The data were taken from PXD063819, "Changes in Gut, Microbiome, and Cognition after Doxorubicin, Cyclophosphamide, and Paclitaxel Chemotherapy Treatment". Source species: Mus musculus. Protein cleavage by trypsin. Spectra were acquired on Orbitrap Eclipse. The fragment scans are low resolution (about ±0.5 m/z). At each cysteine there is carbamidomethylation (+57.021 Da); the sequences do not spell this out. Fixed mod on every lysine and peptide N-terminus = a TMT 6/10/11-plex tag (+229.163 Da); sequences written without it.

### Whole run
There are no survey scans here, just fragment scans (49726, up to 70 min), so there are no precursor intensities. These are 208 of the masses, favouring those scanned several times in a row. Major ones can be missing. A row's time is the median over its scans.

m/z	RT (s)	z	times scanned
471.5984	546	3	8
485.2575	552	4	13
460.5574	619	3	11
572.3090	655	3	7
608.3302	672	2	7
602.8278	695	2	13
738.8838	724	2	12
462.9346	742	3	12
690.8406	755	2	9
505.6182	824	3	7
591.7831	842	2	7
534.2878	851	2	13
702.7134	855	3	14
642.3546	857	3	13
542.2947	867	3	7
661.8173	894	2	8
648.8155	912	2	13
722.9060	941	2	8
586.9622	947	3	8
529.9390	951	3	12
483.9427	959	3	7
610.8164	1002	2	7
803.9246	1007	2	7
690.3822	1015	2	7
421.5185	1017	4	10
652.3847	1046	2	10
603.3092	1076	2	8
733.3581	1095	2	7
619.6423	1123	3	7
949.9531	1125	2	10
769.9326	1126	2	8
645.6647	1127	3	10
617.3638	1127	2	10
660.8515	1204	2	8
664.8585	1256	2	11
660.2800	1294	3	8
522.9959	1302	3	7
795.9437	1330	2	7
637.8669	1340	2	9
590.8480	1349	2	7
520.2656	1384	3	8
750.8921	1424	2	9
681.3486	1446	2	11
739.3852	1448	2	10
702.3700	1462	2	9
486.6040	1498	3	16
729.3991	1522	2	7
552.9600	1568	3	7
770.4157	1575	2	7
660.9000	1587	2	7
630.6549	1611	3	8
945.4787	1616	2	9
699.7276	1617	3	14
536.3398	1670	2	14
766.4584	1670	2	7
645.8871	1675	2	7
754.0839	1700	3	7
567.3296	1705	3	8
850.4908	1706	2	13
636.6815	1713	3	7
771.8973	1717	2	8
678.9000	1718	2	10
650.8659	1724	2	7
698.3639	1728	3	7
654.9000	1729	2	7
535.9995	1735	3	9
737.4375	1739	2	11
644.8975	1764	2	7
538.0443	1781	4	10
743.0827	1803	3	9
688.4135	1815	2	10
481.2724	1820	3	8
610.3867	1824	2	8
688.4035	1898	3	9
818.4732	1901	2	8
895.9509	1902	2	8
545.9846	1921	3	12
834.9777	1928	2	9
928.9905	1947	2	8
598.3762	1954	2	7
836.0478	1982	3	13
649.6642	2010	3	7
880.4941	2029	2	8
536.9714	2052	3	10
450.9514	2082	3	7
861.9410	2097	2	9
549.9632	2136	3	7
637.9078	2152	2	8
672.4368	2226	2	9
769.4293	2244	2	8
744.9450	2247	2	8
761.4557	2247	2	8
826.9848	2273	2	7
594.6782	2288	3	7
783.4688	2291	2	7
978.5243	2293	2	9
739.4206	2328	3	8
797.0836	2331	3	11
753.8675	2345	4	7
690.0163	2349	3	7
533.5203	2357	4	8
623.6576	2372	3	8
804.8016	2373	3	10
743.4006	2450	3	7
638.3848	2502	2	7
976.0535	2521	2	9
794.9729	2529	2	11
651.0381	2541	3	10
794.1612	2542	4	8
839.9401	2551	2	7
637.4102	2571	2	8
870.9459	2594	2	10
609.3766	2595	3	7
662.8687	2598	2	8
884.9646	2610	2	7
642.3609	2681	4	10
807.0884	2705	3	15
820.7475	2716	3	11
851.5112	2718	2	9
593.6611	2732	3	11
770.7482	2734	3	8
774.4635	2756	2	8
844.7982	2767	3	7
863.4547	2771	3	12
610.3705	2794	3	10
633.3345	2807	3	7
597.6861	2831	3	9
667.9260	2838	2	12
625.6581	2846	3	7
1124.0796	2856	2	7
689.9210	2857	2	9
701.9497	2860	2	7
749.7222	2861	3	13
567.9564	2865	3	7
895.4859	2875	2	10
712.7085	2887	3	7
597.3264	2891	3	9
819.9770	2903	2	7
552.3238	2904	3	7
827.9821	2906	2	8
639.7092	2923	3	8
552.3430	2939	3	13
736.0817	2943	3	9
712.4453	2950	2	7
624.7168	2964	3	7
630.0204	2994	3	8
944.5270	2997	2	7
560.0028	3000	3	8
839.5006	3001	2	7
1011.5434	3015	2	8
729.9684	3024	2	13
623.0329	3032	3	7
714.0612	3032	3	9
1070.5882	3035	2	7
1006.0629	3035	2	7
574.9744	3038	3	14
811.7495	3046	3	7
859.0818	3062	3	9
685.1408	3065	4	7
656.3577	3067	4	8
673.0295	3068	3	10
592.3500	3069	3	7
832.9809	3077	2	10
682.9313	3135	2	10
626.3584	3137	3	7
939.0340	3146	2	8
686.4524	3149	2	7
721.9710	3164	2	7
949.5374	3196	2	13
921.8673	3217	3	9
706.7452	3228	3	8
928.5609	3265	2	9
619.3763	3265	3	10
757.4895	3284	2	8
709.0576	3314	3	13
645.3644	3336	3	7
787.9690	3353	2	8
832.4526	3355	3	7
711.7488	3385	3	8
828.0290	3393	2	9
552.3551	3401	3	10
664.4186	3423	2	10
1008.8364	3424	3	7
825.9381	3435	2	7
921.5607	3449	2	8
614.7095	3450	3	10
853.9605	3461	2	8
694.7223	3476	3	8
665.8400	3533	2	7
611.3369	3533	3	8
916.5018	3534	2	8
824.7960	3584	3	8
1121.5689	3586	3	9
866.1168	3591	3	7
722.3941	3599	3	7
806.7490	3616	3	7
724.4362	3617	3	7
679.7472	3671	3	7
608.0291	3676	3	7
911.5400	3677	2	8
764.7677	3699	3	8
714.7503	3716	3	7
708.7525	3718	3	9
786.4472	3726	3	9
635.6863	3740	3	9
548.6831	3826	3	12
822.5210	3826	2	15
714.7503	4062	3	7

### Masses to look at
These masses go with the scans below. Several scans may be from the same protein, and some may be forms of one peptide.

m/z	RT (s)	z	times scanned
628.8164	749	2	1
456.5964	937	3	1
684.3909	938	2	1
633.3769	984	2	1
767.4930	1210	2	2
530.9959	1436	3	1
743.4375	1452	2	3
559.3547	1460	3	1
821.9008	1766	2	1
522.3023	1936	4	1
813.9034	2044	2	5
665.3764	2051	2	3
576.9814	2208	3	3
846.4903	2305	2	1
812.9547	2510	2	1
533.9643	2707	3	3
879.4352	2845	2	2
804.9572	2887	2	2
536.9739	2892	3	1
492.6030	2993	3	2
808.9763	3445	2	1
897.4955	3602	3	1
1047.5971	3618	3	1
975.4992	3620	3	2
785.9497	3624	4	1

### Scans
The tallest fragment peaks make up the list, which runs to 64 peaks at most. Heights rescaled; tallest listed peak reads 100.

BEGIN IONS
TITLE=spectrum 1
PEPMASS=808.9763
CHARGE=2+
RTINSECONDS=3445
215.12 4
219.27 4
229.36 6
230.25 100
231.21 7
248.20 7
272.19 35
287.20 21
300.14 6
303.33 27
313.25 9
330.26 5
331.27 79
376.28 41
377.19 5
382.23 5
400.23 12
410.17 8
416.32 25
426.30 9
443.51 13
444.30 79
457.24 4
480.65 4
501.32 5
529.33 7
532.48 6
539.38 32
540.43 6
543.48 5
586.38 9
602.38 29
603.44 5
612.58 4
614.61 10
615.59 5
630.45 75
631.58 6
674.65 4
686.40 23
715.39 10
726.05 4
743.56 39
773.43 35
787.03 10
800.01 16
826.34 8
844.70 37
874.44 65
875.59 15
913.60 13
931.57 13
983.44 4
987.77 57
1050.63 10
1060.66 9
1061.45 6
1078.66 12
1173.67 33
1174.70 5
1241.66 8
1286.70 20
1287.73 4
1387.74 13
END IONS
Peptide: TLWITSFYK, 99%
Source protein: Amino acid transporter heavy chain SLC3A1 (Slc3a1, Q91WV7)
Ion assignments:
mz,ion
376.28,y1
539.38,y2
686.40,y3
773.43,y4
874.44,y5
987.77,y6
1173.67,y7
1286.70,y8
331.27,b1
444.30,b2
630.45,b3
743.56,b4
844.70,b5
931.57,b6
1078.66,b7
1241.66,b8
426.30,b2-18
913.60,b6-18
1060.66,b7-18
303.33,a1
416.32,a2
602.38,a3
1050.63,a7
800.01,prec-18^2
377.19,y1 M+1
540.43,y2 M+1
631.58,b3 M+1
875.59,y5 M+1
1174.70,y7 M+1
1287.73,y8 M+1

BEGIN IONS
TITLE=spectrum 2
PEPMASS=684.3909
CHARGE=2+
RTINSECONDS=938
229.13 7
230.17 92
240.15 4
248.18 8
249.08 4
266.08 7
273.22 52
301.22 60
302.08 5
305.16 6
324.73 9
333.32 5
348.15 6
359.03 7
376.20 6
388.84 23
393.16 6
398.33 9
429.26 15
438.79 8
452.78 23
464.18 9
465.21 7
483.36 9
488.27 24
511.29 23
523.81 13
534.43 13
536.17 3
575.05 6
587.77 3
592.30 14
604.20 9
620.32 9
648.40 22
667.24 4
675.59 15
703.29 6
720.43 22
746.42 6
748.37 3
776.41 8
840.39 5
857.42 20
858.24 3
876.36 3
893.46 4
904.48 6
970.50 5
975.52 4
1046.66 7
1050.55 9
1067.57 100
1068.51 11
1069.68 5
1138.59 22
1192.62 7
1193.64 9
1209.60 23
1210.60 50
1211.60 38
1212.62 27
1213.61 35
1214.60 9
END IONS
Peptide: APLHQQAAFR, 99%
Source protein: Amino acid transporter heavy chain SLC3A1 (Slc3a1, Q91WV7)
Ion assignments:
mz,ion
393.16,y3
464.18,y4
592.30,y5
720.43,y6
857.42,y7
429.26,y7^2
970.50,y8
1067.57,y9
534.43,y9^2
301.22,b1
398.33,b2
511.29,b3
648.40,b4
776.41,b5
388.84,b5^2
904.48,b6
452.78,b6^2
975.52,b7
488.27,b7^2
1046.66,b8
523.81,b8^2
1193.64,b9
305.16,y2-17
376.20,y3-17
703.29,y6-17
840.39,y7-17
1050.55,y9-17
273.22,a1
483.36,a3
620.32,a4
748.37,a5
675.59,prec-18^2
858.24,y7 M+1
1068.51,y9 M+1

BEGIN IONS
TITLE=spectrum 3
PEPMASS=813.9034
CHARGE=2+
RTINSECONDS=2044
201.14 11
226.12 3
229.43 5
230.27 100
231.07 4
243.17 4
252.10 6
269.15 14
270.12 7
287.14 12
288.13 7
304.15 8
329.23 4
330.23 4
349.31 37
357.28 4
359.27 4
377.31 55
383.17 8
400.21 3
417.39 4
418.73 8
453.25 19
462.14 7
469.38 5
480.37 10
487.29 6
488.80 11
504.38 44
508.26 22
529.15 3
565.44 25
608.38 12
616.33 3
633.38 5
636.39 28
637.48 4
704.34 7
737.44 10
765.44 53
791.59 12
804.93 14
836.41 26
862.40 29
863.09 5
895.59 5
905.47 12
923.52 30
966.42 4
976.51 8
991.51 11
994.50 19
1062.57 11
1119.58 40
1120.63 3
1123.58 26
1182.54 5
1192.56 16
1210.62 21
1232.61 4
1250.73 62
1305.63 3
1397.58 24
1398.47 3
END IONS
Peptide: FMGAEASAESIER, 99%
Source protein: Amino acid transporter heavy chain SLC3A1 (Slc3a1, Q91WV7)
Ion assignments:
mz,ion
304.15,y2
417.39,y3
504.38,y4
633.38,y5
704.34,y6
791.59,y7
862.40,y8
991.51,y9
1062.57,y10
1119.58,y11
1250.73,y12
377.31,b1
508.26,b2
565.44,b3
636.39,b4
765.44,b5
836.41,b6
923.52,b7
994.50,b8
1123.58,b9
1210.62,b10
287.14,y2-17
400.21,y3-17
616.33,y5-17
1232.61,y12-18
905.47,b7-18
976.51,b8-18
1192.56,b10-18
1305.63,b11-18
349.31,a1
480.37,a2
608.38,a4
737.44,a5
895.59,a7
1182.54,a10
804.93,prec-18^2
637.48,b4 M+1
1120.63,y11 M+1

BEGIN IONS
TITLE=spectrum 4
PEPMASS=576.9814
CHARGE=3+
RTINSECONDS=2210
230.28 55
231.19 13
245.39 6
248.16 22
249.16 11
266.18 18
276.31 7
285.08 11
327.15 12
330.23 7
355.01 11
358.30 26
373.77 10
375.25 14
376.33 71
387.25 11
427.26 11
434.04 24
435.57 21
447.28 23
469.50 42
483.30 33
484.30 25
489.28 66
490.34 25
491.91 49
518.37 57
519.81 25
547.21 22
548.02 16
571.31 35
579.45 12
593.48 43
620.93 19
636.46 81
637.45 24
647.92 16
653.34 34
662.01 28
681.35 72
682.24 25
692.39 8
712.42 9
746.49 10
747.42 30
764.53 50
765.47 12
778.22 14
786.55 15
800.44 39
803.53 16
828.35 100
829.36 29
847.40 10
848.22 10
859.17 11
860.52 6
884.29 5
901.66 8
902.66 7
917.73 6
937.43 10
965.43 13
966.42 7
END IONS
Peptide: QCYFHQFLK, 99%
Source protein: Amino acid transporter heavy chain SLC3A1 (Slc3a1, Q91WV7)
Ion assignments:
mz,ion
376.33,y1
489.28,y2
245.39,y2^2
636.46,y3
764.53,y4
901.66,y5
358.30,b1
518.37,b2
681.35,b3
828.35,b4
965.43,b5
483.30,b5^2
547.21,b6^2
620.93,b7^2
330.23,a1
653.34,a3
571.31,prec-18^3
637.45,y3 M+1
682.24,b3 M+1
765.47,y4 M+1
829.36,b4 M+1
966.42,b5 M+1

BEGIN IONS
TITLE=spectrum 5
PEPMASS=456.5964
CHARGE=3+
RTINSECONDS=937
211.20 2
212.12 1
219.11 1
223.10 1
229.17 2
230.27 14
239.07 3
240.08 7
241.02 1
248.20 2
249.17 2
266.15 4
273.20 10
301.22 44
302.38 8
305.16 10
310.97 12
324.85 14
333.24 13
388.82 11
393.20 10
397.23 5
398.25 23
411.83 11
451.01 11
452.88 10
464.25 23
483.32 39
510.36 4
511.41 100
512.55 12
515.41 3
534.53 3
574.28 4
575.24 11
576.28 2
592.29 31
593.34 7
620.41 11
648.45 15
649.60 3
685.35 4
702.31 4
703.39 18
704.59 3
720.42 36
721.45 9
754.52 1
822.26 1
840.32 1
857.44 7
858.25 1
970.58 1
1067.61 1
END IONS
Same neutral mass as scan 2, in a different charge state and at about the same time. The peaks in common include that scan's y3, y4, y5, y6, y7, y8, y9 and y9^2.
Peptide: APLHQQAAFR, 99%
Source protein: Amino acid transporter heavy chain SLC3A1 (Slc3a1, Q91WV7)
Ion assignments:
mz,ion
393.20,y3
464.25,y4
592.29,y5
720.42,y6
857.44,y7
970.58,y8
1067.61,y9
534.53,y9^2
301.22,b1
398.25,b2
511.41,b3
648.45,b4
324.85,b4^2
388.82,b5^2
452.88,b6^2
305.16,y2-17
575.24,y5-17
703.39,y6-17
273.20,a1
483.32,a3
620.41,a4
512.55,b3 M+1
576.28,y5-17 M+1
593.34,y5 M+1
649.60,b4 M+1
721.45,y6 M+1
858.25,y7 M+1

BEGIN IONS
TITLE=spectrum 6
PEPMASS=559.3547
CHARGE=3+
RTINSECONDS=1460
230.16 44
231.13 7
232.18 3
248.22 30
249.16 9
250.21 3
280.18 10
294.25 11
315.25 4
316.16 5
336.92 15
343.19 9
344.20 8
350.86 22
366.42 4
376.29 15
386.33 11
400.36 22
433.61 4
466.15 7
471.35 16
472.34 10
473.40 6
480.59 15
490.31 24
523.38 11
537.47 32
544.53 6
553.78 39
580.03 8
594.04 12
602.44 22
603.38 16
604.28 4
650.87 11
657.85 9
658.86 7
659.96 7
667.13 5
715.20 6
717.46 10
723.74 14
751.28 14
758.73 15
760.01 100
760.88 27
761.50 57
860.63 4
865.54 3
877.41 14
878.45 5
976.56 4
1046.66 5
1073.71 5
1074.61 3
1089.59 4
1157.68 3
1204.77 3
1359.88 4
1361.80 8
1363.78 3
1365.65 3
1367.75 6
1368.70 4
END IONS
Peptide: KLVCNINK, 99%
Source protein: Alpha-(1,6)-fucosyltransferase (Fut8, Q9WTS2)
Ion assignments:
mz,ion
376.29,y1
490.31,y2
717.46,y4
877.41,y5
976.56,y6
1089.59,y7
294.25,b1^2
400.36,b3^2
480.59,b4^2
1073.71,b5
537.47,b5^2
594.04,b6^2
650.87,b7^2
471.35,b4-18^2
350.86,b2^2 or y4-17^2
553.78,prec-18^3
878.45,y5 M+1
1074.61,b5 M+1

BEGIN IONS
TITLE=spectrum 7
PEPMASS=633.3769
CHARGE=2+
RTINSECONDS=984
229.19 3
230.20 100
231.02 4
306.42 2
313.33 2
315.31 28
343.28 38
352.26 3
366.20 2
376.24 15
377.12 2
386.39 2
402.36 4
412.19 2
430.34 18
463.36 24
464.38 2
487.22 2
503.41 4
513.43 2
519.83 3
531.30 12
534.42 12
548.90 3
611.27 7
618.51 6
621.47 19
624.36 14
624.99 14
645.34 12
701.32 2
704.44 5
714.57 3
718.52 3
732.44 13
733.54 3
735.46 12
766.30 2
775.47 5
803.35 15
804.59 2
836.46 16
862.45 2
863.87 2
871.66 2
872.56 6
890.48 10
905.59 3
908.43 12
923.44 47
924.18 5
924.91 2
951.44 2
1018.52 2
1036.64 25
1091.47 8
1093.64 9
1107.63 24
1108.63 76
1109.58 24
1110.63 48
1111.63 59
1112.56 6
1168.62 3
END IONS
Peptide: LSTNSASK, 99%
Source protein: Amino acid transporter heavy chain SLC3A1 (Slc3a1, Q91WV7)
Ion assignments:
mz,ion
376.24,y1
463.36,y2
534.42,y3
621.47,y4
735.46,y5
836.46,y6
923.44,y7
343.28,b1
430.34,b2
531.30,b3
645.34,b4
732.44,b5
803.35,b6
890.48,b7
905.59,y7-18
412.19,b2-18
513.43,b3-18
872.56,b7-18
315.31,a1
402.36,a2
503.41,a3
704.44,a5
775.47,a6
862.45,a7
624.36,prec-18^2
377.12,y1 M+1
464.38,y2 M+1
733.54,b5 M+1

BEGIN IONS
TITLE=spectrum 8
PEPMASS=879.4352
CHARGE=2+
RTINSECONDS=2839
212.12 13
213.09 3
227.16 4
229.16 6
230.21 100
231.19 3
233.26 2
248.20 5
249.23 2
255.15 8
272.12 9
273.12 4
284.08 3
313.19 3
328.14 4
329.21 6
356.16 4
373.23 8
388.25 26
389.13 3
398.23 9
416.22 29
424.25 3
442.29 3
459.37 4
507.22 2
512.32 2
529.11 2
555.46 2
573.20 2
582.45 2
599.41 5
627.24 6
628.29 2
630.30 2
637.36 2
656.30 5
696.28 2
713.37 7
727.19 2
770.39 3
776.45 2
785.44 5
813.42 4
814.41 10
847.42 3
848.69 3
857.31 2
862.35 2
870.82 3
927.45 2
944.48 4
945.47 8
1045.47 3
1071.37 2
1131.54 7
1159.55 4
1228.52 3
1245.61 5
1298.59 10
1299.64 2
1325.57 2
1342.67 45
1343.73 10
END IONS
Peptide: WPNWMTGGPETPR, 99%
Source protein: Amino acid transporter heavy chain SLC3A1 (Slc3a1, Q91WV7)
Ion assignments:
mz,ion
272.12,y2
373.23,y3
656.30,y6
713.37,y7
814.41,y8
945.47,y9
1245.61,y11
1342.67,y12
416.22,b1
627.24,b3
813.42,b4
944.48,b5
1045.47,b6
1159.55,b8
255.15,y2-17
356.16,y3-17
696.28,y7-17
1228.52,y11-17
1325.57,y12-17
388.25,a1
785.44,a4
628.29,b3 M+1
1343.73,y12 M+1

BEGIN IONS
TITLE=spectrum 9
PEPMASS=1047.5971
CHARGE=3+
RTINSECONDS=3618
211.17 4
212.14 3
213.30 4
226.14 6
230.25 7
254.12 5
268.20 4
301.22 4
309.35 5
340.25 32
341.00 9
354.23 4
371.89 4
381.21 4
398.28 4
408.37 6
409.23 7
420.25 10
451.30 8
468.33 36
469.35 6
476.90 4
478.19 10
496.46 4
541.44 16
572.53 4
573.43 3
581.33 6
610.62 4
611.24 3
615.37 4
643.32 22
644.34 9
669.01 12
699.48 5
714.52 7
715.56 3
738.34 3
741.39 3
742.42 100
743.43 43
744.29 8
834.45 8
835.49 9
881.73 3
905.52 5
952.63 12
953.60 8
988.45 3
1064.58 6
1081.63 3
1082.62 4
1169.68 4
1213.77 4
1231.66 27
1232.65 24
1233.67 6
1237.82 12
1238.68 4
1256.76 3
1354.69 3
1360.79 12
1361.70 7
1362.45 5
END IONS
Peptide: VEGGAVPLESSVLVTIEPAGTAPGVIPPVR, 90%
Source protein: Basement membrane-specific heparan sulfate proteoglycan core protein (Hspg2, E9PZ16)
Ion assignments:
mz,ion
468.33,y4
581.33,y5
341.00,y6^2
905.52,y9
1231.66,y13
1360.79,y14
643.32,b5
742.42,b6
420.25,b7^2
952.63,b8
1081.63,b9
541.44,b9^2
1354.69,b12
354.23,y3-17
451.30,y4-17
1213.77,y13-18
301.22,a1
615.37,a5
834.45,y8 or b15^2
469.35,y4 M+1
644.34,b5 M+1
743.43,b6 M+1
953.60,b8 M+1
1232.65,y13 M+1
1361.70,y14 M+1

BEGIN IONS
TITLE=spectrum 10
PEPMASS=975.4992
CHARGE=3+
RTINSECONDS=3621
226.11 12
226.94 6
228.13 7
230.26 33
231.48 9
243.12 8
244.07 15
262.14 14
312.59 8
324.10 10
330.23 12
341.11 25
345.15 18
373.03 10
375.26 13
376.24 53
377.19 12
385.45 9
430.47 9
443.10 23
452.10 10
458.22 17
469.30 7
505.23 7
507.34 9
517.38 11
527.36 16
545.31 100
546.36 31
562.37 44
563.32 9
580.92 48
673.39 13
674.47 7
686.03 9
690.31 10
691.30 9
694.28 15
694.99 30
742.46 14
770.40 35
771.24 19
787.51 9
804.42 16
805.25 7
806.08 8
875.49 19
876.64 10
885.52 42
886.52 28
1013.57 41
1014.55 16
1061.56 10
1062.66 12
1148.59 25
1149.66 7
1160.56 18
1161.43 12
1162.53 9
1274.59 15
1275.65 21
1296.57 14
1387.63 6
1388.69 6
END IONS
Peptide: DLSPQDQFNLIEFSGEANQWK, 99%
Source protein: Inter alpha-trypsin inhibitor, heavy chain 4 (Itih4, A6X935)
Ion assignments:
mz,ion
376.24,y1
562.37,y2
690.31,y3
804.42,y4
875.49,y5
1061.56,y7
1148.59,y8
345.15,b1
458.22,b2
545.31,b3
770.40,b5
885.52,b6
1013.57,b7
1160.56,b8
580.92,b8^2
1274.59,b9
1387.63,b10
694.28,b10^2
673.39,y3-17
527.36,b3-18
517.38,a3
377.19,y1 M+1
546.36,b3 M+1
563.32,y2 M+1
674.47,y3-17 M+1
771.24,b5 M+1
805.25,y4 M+1
876.64,y5 M+1
886.52,b6 M+1
1014.55,b7 M+1
1149.66,y8 M+1
1161.43,b8 M+1
1388.69,b10 M+1

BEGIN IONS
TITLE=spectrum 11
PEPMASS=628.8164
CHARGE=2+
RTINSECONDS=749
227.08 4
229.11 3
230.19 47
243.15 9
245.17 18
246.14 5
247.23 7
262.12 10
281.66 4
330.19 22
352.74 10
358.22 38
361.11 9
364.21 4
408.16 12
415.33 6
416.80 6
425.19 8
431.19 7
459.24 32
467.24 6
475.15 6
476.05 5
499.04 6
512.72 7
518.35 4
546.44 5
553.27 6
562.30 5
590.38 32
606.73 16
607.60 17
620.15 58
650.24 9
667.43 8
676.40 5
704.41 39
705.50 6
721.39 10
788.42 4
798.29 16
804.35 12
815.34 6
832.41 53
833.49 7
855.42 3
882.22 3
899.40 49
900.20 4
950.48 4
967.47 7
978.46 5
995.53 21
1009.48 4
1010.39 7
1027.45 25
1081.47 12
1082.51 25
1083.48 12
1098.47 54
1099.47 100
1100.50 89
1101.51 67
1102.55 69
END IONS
Peptide: QTMNQYSR, 99%
Source protein: Amino acid transporter heavy chain SLC3A1 (Slc3a1, Q91WV7)
Ion assignments:
mz,ion
262.12,y2
425.19,y3
553.27,y4
667.43,y5
798.29,y6
899.40,y7
358.22,b1
459.24,b2
590.38,b3
704.41,b4
832.41,b5
995.53,b6
1082.51,b7
245.17,y2-17
408.16,y3-17
650.24,y5-17
815.34,b5-17
978.46,b6-17
330.19,a1
431.19,a2
562.30,a3
676.40,a4
967.47,a6
620.15,prec-18^2
705.50,b4 M+1
833.49,b5 M+1
900.20,y7 M+1
1083.48,b7 M+1

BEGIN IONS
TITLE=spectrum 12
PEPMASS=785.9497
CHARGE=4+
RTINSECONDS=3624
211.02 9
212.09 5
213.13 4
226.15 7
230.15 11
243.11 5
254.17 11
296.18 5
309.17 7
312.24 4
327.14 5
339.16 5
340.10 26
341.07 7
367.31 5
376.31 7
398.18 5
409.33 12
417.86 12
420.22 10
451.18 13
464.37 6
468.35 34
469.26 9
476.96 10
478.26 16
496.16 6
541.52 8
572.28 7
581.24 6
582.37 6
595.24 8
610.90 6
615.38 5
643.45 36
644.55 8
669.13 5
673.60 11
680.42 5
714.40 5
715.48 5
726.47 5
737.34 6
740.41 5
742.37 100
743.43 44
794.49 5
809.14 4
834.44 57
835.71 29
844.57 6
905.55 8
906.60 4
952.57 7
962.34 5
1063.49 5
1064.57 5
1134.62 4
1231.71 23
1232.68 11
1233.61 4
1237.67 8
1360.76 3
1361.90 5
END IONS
The same neutral mass as scan 9, at another charge and at about the same time. Shared peaks include scan 9's b7^2, b8, b9^2, y4, y5, y9, y13 and y14.
Peptide: VEGGAVPLESSVLVTIEPAGTAPGVIPPVR, 90%
Source protein: Basement membrane-specific heparan sulfate proteoglycan core protein (Hspg2, E9PZ16)
Ion assignments:
mz,ion
468.35,y4
581.24,y5
680.42,y6
834.44,y8
417.86,y8^2
905.55,y9
1134.62,y12
1231.71,y13
1360.76,y14
572.28,b4
643.45,b5
742.37,b6
420.22,b7^2
952.57,b8
476.96,b8^2
541.52,b9^2
451.18,y4-17
1237.67,b11-18
615.38,a5
469.26,y4 M+1
644.55,b5 M+1
743.43,b6 M+1
906.60,y9 M+1
1232.68,y13 M+1

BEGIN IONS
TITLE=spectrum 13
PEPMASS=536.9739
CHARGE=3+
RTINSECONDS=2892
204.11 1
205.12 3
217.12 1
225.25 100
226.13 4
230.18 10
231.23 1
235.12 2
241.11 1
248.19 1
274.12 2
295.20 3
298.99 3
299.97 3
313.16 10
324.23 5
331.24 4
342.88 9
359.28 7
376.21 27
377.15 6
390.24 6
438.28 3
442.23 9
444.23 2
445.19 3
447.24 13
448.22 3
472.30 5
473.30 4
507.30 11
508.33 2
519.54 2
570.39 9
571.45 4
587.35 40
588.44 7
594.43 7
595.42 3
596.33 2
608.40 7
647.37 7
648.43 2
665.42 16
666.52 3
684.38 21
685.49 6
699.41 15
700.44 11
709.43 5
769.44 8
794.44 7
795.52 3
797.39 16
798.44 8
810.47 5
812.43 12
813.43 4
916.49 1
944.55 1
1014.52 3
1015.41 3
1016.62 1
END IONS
Peptide: EIDPIFGTMK, 99%
Source protein: Amino acid transporter heavy chain SLC3A1 (Slc3a1, Q91WV7)
Ion assignments:
mz,ion
376.21,y1
507.30,y2
608.40,y3
665.42,y4
812.43,y5
472.30,b2
587.35,b3
684.38,b4
342.88,b4^2
797.39,b5
944.55,b6
647.37,y4-18
794.44,y5-18
390.24,b5-18^2
331.24,a1
444.23,a2
769.44,a5
377.15,y1 M+1
508.33,y2 M+1
588.44,b3 M+1
666.52,y4 M+1
685.49,b4 M+1
795.52,y5-18 M+1
798.44,b5 M+1
813.43,y5 M+1

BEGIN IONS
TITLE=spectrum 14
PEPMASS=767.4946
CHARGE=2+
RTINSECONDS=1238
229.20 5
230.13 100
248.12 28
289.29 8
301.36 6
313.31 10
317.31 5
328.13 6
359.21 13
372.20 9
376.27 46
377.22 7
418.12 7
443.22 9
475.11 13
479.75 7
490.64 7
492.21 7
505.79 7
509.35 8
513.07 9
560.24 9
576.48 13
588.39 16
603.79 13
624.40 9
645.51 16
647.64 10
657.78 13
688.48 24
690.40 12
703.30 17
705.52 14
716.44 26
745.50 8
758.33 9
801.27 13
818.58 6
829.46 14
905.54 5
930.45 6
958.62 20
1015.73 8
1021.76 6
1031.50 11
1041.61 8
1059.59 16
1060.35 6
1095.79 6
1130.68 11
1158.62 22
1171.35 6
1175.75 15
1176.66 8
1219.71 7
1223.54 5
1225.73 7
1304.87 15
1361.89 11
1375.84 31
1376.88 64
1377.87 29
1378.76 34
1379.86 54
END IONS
Peptide: EKIETVK, 99%
Source protein: Alpha-(1,6)-fucosyltransferase (Fut8, Q9WTS2)
Ion assignments:
mz,ion
376.27,y1
576.48,y3
705.52,y4
818.58,y5
1175.75,y6
588.39,y6^2
359.21,b1
716.44,b2
829.46,b3
958.62,b4
479.75,b4^2
1059.59,b5
1158.62,b6
1041.61,b5-18
688.48,a2
1130.68,a6
758.33,prec-18^2
377.22,y1 M+1
1176.66,y6 M+1

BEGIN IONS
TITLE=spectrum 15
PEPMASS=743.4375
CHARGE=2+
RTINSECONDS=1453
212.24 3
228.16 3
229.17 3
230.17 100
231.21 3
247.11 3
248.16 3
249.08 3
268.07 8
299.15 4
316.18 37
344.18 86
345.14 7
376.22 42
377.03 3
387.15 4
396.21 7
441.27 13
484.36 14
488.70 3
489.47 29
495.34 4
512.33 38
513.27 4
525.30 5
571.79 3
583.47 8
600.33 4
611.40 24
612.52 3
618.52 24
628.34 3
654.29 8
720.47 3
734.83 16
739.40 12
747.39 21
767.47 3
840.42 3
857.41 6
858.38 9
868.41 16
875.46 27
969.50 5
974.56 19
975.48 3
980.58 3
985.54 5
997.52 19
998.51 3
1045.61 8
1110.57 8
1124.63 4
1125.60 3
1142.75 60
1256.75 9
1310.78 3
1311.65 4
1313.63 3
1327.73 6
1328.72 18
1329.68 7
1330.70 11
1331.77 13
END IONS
Peptide: NPAVQEEIK, 99%
Source protein: Amino acid transporter heavy chain SLC3A1 (Slc3a1, Q91WV7)
Ion assignments:
mz,ion
376.22,y1
489.47,y2
618.52,y3
747.39,y4
875.46,y5
974.56,y6
1045.61,y7
1142.75,y8
571.79,y8^2
344.18,b1
441.27,b2
512.33,b3
611.40,b4
739.40,b5
868.41,b6
997.52,b7
1110.57,b8
600.33,y3-18
857.41,y5-18
858.38,y5-17
1124.63,y8-18
495.34,b3-17
980.58,b7-17
316.18,a1
484.36,a3
583.47,a4
969.50,a7
377.03,y1 M+1
513.27,b3 M+1
612.52,b4 M+1
975.48,y6 M+1
998.51,b7 M+1

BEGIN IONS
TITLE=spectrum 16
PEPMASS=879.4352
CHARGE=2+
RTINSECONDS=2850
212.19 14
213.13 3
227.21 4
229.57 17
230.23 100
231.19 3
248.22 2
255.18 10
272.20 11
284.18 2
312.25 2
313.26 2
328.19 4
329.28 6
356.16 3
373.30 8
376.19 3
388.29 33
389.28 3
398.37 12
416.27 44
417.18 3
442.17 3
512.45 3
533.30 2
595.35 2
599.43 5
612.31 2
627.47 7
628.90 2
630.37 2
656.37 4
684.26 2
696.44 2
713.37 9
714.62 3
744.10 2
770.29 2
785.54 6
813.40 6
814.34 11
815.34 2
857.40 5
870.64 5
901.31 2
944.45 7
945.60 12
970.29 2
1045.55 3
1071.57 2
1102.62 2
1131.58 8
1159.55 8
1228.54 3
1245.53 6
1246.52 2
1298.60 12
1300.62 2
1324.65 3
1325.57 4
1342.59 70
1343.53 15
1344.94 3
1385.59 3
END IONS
Same precursor as scan 8 and at about the same time. Recurring here: scan 8's y2, y3, y6, y7, y8, y9, y11 and y12.
Peptide: WPNWMTGGPETPR, 99%
Source protein: Amino acid transporter heavy chain SLC3A1 (Slc3a1, Q91WV7)
Ion assignments:
mz,ion
272.20,y2
373.30,y3
656.37,y6
713.37,y7
814.34,y8
945.60,y9
1131.58,y10
1245.53,y11
1342.59,y12
416.27,b1
627.47,b3
813.40,b4
944.45,b5
1045.55,b6
1102.62,b7
1159.55,b8
1385.59,b10
255.18,y2-17
356.16,y3-17
696.44,y7-17
1324.65,y12-18
1325.57,y12-17
388.29,a1
785.54,a4
870.64,prec-18^2
417.18,b1 M+1
815.34,y8 M+1
1246.52,y11 M+1
1343.53,y12 M+1

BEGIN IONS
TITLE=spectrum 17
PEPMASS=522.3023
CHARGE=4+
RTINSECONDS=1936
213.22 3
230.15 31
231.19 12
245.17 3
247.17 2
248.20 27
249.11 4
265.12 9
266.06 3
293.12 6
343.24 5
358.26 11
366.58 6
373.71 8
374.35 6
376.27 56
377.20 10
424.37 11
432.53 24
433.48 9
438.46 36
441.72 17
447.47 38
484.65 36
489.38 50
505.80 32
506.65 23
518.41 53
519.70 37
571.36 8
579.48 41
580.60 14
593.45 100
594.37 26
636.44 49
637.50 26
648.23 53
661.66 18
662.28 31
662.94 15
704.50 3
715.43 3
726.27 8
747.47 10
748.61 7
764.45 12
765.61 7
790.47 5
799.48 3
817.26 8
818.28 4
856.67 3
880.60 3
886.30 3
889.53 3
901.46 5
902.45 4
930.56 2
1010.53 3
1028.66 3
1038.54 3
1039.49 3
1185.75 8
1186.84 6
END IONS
Against scan 4, the neutral mass is about 357.26 Da heavier. The peaks in common include scan 4's y1, y2, y2^2, y3, y4 and y5. Moved by the same mass, divided by the ion's charge: scan 4's b1 to 715.43 (b2 here), b3 to 1038.54 (b4 here), b4 to 1185.75 (b5 here), b5^2 to 662.28 (b6^2 here), b7^2 to 799.48 (b8^2 here).
Peptide: KQCYFHQFLK, 99%
Source protein: Amino acid transporter heavy chain SLC3A1 (Slc3a1, Q91WV7)
Ion assignments:
mz,ion
376.27,y1
489.38,y2
245.17,y2^2
636.44,y3
764.45,y4
901.46,y5
715.43,b2
438.46,b3^2
1038.54,b4
519.70,b4^2
1185.75,b5
593.45,b5^2
662.28,b6^2
441.72,b6^3
484.65,b7^3
799.48,b8^2
747.47,y4-17
790.47,b8-18^2
358.26,b2^2 or y1-18
377.20,y1 M+1
637.50,y3 M+1
765.61,y4 M+1
1039.49,b4 M+1
1186.84,b5 M+1

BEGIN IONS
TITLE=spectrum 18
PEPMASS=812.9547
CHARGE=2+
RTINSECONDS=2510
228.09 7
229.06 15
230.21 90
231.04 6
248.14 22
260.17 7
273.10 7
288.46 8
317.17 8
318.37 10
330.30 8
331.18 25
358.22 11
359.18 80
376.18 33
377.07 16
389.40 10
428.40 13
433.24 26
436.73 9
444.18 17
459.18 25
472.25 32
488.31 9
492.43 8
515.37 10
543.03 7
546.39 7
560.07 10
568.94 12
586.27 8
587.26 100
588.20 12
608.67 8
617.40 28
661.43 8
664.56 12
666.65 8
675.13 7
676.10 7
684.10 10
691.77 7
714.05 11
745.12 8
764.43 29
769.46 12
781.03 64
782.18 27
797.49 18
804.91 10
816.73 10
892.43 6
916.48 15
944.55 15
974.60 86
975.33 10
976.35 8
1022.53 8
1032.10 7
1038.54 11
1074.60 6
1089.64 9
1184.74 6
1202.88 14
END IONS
Compared with scan 13, the neutral mass is about 15.99 Da heavier. Shared peaks include that scan's b2, b3, b5, b6 and y1.
Peptide: EIDPIFGTM(+15.99)K, 99%
Source protein: Amino acid transporter heavy chain SLC3A1 (Slc3a1, Q91WV7)
Ion assignments:
mz,ion
376.18,y1
1038.54,y7
359.18,b1
472.25,b2
587.26,b3
797.49,b5
944.55,b6
358.22,y1-18
331.18,a1
444.18,a2
769.46,a5
916.48,a6
1074.60,a8
588.20,b3 M+1

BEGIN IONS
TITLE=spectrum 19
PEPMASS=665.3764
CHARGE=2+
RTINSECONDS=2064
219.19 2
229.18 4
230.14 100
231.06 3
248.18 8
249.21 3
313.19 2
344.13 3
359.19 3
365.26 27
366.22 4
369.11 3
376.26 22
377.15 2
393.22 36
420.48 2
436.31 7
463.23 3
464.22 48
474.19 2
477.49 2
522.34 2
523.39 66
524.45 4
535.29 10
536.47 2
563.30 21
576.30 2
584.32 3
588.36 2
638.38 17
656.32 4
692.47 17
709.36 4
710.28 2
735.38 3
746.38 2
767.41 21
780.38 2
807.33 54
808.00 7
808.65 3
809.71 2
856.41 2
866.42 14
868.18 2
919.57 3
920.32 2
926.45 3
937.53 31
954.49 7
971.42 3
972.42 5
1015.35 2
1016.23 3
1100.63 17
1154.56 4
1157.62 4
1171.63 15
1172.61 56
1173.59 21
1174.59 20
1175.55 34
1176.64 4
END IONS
Peptide: YAVEDFK, 99%
Source protein: Amino acid transporter heavy chain SLC3A1 (Slc3a1, Q91WV7)
Ion assignments:
mz,ion
376.26,y1
523.39,y2
638.38,y3
767.41,y4
866.42,y5
937.53,y6
393.22,b1
464.22,b2
563.30,b3
692.47,b4
807.33,b5
954.49,b6
359.19,y1-17
919.57,y6-18
365.26,a1
436.31,a2
535.29,a3
926.45,a6
656.32,prec-18^2
377.15,y1 M+1
524.45,y2 M+1

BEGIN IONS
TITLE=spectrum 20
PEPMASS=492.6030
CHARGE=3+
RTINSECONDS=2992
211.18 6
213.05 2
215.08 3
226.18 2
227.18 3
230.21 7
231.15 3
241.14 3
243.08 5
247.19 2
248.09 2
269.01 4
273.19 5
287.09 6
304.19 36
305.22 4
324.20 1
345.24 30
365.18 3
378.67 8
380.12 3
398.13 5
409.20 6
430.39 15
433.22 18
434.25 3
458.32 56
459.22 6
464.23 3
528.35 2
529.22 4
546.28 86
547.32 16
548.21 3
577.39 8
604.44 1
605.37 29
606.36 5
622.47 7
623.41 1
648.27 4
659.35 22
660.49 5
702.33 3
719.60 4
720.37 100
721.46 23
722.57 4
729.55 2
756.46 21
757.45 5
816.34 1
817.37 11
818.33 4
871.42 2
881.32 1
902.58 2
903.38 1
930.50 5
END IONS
Peptide: DLFDPIIEER, 99%
Source protein: Creatine kinase B-type (Ckb, Q04447)
Ion assignments:
mz,ion
304.19,y2
433.22,y3
546.28,y4
659.35,y5
756.46,y6
378.67,y6^2
871.42,y7
345.24,b1
458.32,b2
605.37,b3
720.37,b4
817.37,b5
409.20,b5^2
930.50,b6
702.33,b4-18
430.39,a2
577.39,a3
434.25,y3 M+1
459.22,b2 M+1
547.32,y4 M+1
606.36,b3 M+1
660.49,y5 M+1
721.46,b4 M+1
757.45,y6 M+1
818.33,b5 M+1

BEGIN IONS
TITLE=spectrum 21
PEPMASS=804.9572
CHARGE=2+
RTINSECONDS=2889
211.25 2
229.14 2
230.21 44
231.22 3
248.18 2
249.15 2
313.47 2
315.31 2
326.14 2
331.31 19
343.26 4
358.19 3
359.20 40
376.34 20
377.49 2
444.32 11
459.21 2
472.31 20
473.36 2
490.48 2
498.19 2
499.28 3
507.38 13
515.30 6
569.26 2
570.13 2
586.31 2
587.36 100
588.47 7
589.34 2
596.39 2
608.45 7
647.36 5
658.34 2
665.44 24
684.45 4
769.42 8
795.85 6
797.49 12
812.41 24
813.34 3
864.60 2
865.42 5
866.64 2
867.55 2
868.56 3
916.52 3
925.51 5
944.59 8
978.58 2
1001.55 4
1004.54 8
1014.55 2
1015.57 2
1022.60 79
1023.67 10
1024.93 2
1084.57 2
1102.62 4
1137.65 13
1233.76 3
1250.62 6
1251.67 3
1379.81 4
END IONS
The same neutral mass as scan 13, at another charge and at about the same time. Recurring here: scan 13's b4, b5, b6, y1, y2, y3, y4 and y5.
Peptide: EIDPIFGTMK, 99%
Source protein: Amino acid transporter heavy chain SLC3A1 (Slc3a1, Q91WV7)
Ion assignments:
mz,ion
376.34,y1
507.38,y2
608.45,y3
665.44,y4
812.41,y5
925.51,y6
1022.60,y7
1137.65,y8
1250.62,y9
359.20,b1
472.31,b2
587.36,b3
684.45,b4
797.49,b5
944.59,b6
1001.55,b7
1102.62,b8
647.36,y4-18
1004.54,y7-18
1084.57,b8-18
331.31,a1
444.32,a2
916.52,a6
377.49,y1 M+1
473.36,b2 M+1
588.47,b3 M+1
813.34,y5 M+1
1023.67,y7 M+1
1251.67,y9 M+1

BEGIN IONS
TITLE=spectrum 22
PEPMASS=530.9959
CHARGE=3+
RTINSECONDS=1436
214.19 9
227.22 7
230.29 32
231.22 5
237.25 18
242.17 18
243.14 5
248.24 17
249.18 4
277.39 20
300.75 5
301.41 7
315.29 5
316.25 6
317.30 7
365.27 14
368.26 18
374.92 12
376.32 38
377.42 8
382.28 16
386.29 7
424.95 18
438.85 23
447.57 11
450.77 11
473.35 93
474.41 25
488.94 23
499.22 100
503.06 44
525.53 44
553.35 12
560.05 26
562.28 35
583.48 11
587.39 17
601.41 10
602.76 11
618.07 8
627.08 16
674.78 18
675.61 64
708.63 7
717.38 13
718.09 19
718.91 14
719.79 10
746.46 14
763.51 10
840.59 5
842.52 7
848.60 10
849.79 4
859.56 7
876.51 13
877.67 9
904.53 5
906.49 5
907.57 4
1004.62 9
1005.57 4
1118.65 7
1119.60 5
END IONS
Peptide: RITYLQNPK, 99%
Source protein: Alpha-(1,6)-fucosyltransferase (Fut8, Q9WTS2)
Ion assignments:
mz,ion
376.32,y1
473.35,y2
237.25,y2^2
587.39,y3
386.29,b1
499.22,b2
300.75,b3^2
763.51,b4
382.28,b4^2
876.51,b5
438.85,b5^2
1004.62,b6
503.06,b6^2
1118.65,b7
560.05,b7^2
583.48,b3-17
859.56,b5-17
377.42,y1 M+1
474.41,y2 M+1
877.67,b5 M+1
1005.57,b6 M+1
1119.60,b7 M+1

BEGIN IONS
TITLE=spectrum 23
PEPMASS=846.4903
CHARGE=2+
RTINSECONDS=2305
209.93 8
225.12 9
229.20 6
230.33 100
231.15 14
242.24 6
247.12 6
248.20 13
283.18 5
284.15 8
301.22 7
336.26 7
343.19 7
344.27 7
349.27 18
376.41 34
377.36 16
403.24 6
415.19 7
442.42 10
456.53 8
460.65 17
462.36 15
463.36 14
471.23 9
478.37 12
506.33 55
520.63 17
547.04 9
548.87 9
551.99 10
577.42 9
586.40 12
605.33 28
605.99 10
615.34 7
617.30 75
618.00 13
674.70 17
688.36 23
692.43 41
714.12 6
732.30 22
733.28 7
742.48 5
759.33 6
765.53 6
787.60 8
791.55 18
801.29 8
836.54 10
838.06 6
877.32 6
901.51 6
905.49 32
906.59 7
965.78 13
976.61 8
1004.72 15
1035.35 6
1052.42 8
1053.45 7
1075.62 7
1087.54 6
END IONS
Peptide: FEVSVNVAPGSK, 99%
Source protein: Inter alpha-trypsin inhibitor, heavy chain 4 (Itih4, A6X935)
Ion assignments:
mz,ion
376.41,y1
617.30,y4
688.36,y5
787.60,y6
901.51,y7
1087.54,y9
506.33,b2
605.33,b3
692.43,b4
791.55,b5
905.49,b6
1004.72,b7
1075.62,b8
349.27,a1
478.37,a2
577.42,a3
976.61,a7
906.59,b6 M+1

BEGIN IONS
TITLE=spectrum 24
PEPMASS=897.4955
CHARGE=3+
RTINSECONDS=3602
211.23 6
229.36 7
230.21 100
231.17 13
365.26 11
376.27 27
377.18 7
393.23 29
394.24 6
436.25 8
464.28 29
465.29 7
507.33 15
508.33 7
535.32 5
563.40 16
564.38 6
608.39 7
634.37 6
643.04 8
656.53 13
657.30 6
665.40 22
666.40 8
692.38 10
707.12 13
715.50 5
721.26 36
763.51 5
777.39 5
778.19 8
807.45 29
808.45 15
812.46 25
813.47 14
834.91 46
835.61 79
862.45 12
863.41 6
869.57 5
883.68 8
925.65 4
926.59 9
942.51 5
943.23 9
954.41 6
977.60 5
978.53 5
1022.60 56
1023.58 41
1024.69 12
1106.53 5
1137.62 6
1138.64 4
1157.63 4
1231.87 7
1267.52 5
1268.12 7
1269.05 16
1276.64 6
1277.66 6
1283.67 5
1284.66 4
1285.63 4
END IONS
Compared with scan 13, this peptide measures about 1081.56 Da heavier. Recurring here: that scan's y1, y2, y3, y4 and y5. Moved by the same mass, divided by the ion's charge: scan 13's b4^2 to 883.68 (b11^2 here).
Peptide: YAVEDFKEIDPIFGTMK, 99%
Source protein: Amino acid transporter heavy chain SLC3A1 (Slc3a1, Q91WV7)
Ion assignments:
mz,ion
376.27,y1
507.33,y2
608.39,y3
665.40,y4
812.46,y5
925.65,y6
1022.60,y7
1137.62,y8
942.51,y12^2
393.23,b1
464.28,b2
563.40,b3
692.38,b4
807.45,b5
954.41,b6
656.53,b7^2
721.26,b8^2
777.39,b9^2
834.91,b10^2
883.68,b11^2
365.26,a1
436.25,a2
535.32,a3
926.59,a6
377.18,y1 M+1
394.24,b1 M+1
465.29,b2 M+1
508.33,y2 M+1
564.38,b3 M+1
666.40,y4 M+1
808.45,b5 M+1
813.47,y5 M+1
1023.58,y7 M+1
1138.64,y8 M+1

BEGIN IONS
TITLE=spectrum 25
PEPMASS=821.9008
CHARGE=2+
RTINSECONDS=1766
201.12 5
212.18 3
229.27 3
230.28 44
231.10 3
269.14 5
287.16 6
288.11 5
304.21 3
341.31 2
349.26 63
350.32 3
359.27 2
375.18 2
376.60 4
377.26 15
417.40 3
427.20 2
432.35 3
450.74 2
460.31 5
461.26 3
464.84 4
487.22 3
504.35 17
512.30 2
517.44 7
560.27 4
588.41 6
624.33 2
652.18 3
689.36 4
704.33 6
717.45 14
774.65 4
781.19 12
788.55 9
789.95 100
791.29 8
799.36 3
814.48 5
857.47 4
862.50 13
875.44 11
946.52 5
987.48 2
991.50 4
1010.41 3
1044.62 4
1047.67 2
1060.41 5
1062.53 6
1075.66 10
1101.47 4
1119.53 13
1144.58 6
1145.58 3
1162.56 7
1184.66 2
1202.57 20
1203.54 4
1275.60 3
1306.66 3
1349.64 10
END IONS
Compared with scan 3, the neutral mass is about 15.99 Da heavier. The peaks in common include scan 3's y3, y4, y6, y7, y8, y9, y10 and y11. Moved by the same mass: scan 3's b5 to 781.19, b8 to 1010.41.
Peptide: FM(+15.99)GAEASAESIER, 99%
Source protein: Amino acid transporter heavy chain SLC3A1 (Slc3a1, Q91WV7)
Ion assignments:
mz,ion
304.21,y2
417.40,y3
504.35,y4
704.33,y6
791.29,y7
862.50,y8
991.50,y9
1062.53,y10
1119.53,y11
560.27,y11^2
377.26,b1
781.19,b5
1010.41,b8
287.16,y2-17
1101.47,y11-18
349.26,a1
624.33,a4

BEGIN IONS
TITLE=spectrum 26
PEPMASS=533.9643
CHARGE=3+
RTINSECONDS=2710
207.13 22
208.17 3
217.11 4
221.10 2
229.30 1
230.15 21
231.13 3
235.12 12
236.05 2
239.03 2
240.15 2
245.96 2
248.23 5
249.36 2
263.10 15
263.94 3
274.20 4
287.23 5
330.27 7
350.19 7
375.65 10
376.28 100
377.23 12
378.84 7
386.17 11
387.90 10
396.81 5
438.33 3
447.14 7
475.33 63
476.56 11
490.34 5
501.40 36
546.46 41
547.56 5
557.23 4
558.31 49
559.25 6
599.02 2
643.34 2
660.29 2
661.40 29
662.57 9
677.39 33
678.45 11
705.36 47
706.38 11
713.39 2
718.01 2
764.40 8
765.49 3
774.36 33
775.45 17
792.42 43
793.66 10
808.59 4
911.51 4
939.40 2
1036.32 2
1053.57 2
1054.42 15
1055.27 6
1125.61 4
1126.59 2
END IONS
Peptide: GVDGFSFDAVK, 99%
Source protein: Amino acid transporter heavy chain SLC3A1 (Slc3a1, Q91WV7)
Ion assignments:
mz,ion
376.28,y1
475.33,y2
546.46,y3
661.40,y4
808.59,y5
287.23,b1
386.17,b2
501.40,b3
558.31,b4
705.36,b5
792.42,b6
396.81,b6^2
939.40,b7
1054.42,b8
1125.61,b9
643.34,y4-18
774.36,b6-18
387.90,b6-18^2
764.40,a6
377.23,y1 M+1
547.56,y3 M+1
559.25,b4 M+1
662.57,y4 M+1
706.38,b5 M+1
775.45,b6-18 M+1
1055.27,b8 M+1
1126.59,b9 M+1

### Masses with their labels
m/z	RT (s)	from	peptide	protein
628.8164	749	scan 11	QTMNQYSR	Slc3a1
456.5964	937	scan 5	APLHQQAAFR	Slc3a1
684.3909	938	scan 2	APLHQQAAFR	Slc3a1
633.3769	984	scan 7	LSTNSASK	Slc3a1
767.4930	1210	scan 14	EKIETVK	Fut8
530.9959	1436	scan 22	RITYLQNPK	Fut8
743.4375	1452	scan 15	NPAVQEEIK	Slc3a1
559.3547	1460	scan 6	KLVCNINK	Fut8
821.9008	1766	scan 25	FM(+15.99)GAEASAESIER	Slc3a1
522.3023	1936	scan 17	KQCYFHQFLK	Slc3a1
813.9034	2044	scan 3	FMGAEASAESIER	Slc3a1
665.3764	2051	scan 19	YAVEDFK	Slc3a1
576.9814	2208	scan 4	QCYFHQFLK	Slc3a1
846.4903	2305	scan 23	FEVSVNVAPGSK	Itih4
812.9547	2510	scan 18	EIDPIFGTM(+15.99)K	Slc3a1
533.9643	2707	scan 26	GVDGFSFDAVK	Slc3a1
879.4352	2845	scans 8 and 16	WPNWMTGGPETPR	Slc3a1
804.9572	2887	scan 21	EIDPIFGTMK	Slc3a1
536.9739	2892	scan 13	EIDPIFGTMK	Slc3a1
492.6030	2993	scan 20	DLFDPIIEER	Ckb
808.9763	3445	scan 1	TLWITSFYK	Slc3a1
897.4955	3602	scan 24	YAVEDFKEIDPIFGTMK	Slc3a1
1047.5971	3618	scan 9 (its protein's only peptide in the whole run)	VEGGAVPLESSVLVTIEPAGTAPGVIPPVR	Hspg2 (rests on one peptide)
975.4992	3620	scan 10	DLSPQDQFNLIEFSGEANQWK	Itih4
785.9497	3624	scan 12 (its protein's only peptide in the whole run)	VEGGAVPLESSVLVTIEPAGTAPGVIPPVR	Hspg2 (rests on one peptide)

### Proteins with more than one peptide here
- Scans 1, 2, 3, 4, 5, 7, 8, 11, 13, 15, 16, 17, 18, 19, 21, 24, 25 and 26: 13 peptides of Amino acid transporter heavy chain SLC3A1 (Slc3a1, Q91WV7). These scans cover residues 158-166, 174-190, 270-279, 288-296, 306-316, 365-372, 379-391, 439-451, 622-629 and 654-663 of its 685 residues.
- Scans 6, 14 and 22: 3 peptides of Alpha-(1,6)-fucosyltransferase (Fut8, Q9WTS2). These scans cover residues 194-202, 209-216 and 560-566 of its 575 residues.
- Scans 10 and 23: 2 peptides of Inter alpha-trypsin inhibitor, heavy chain 4 (Itih4, A6X935). These scans cover residues 128-139 and 303-323 of its 942 residues.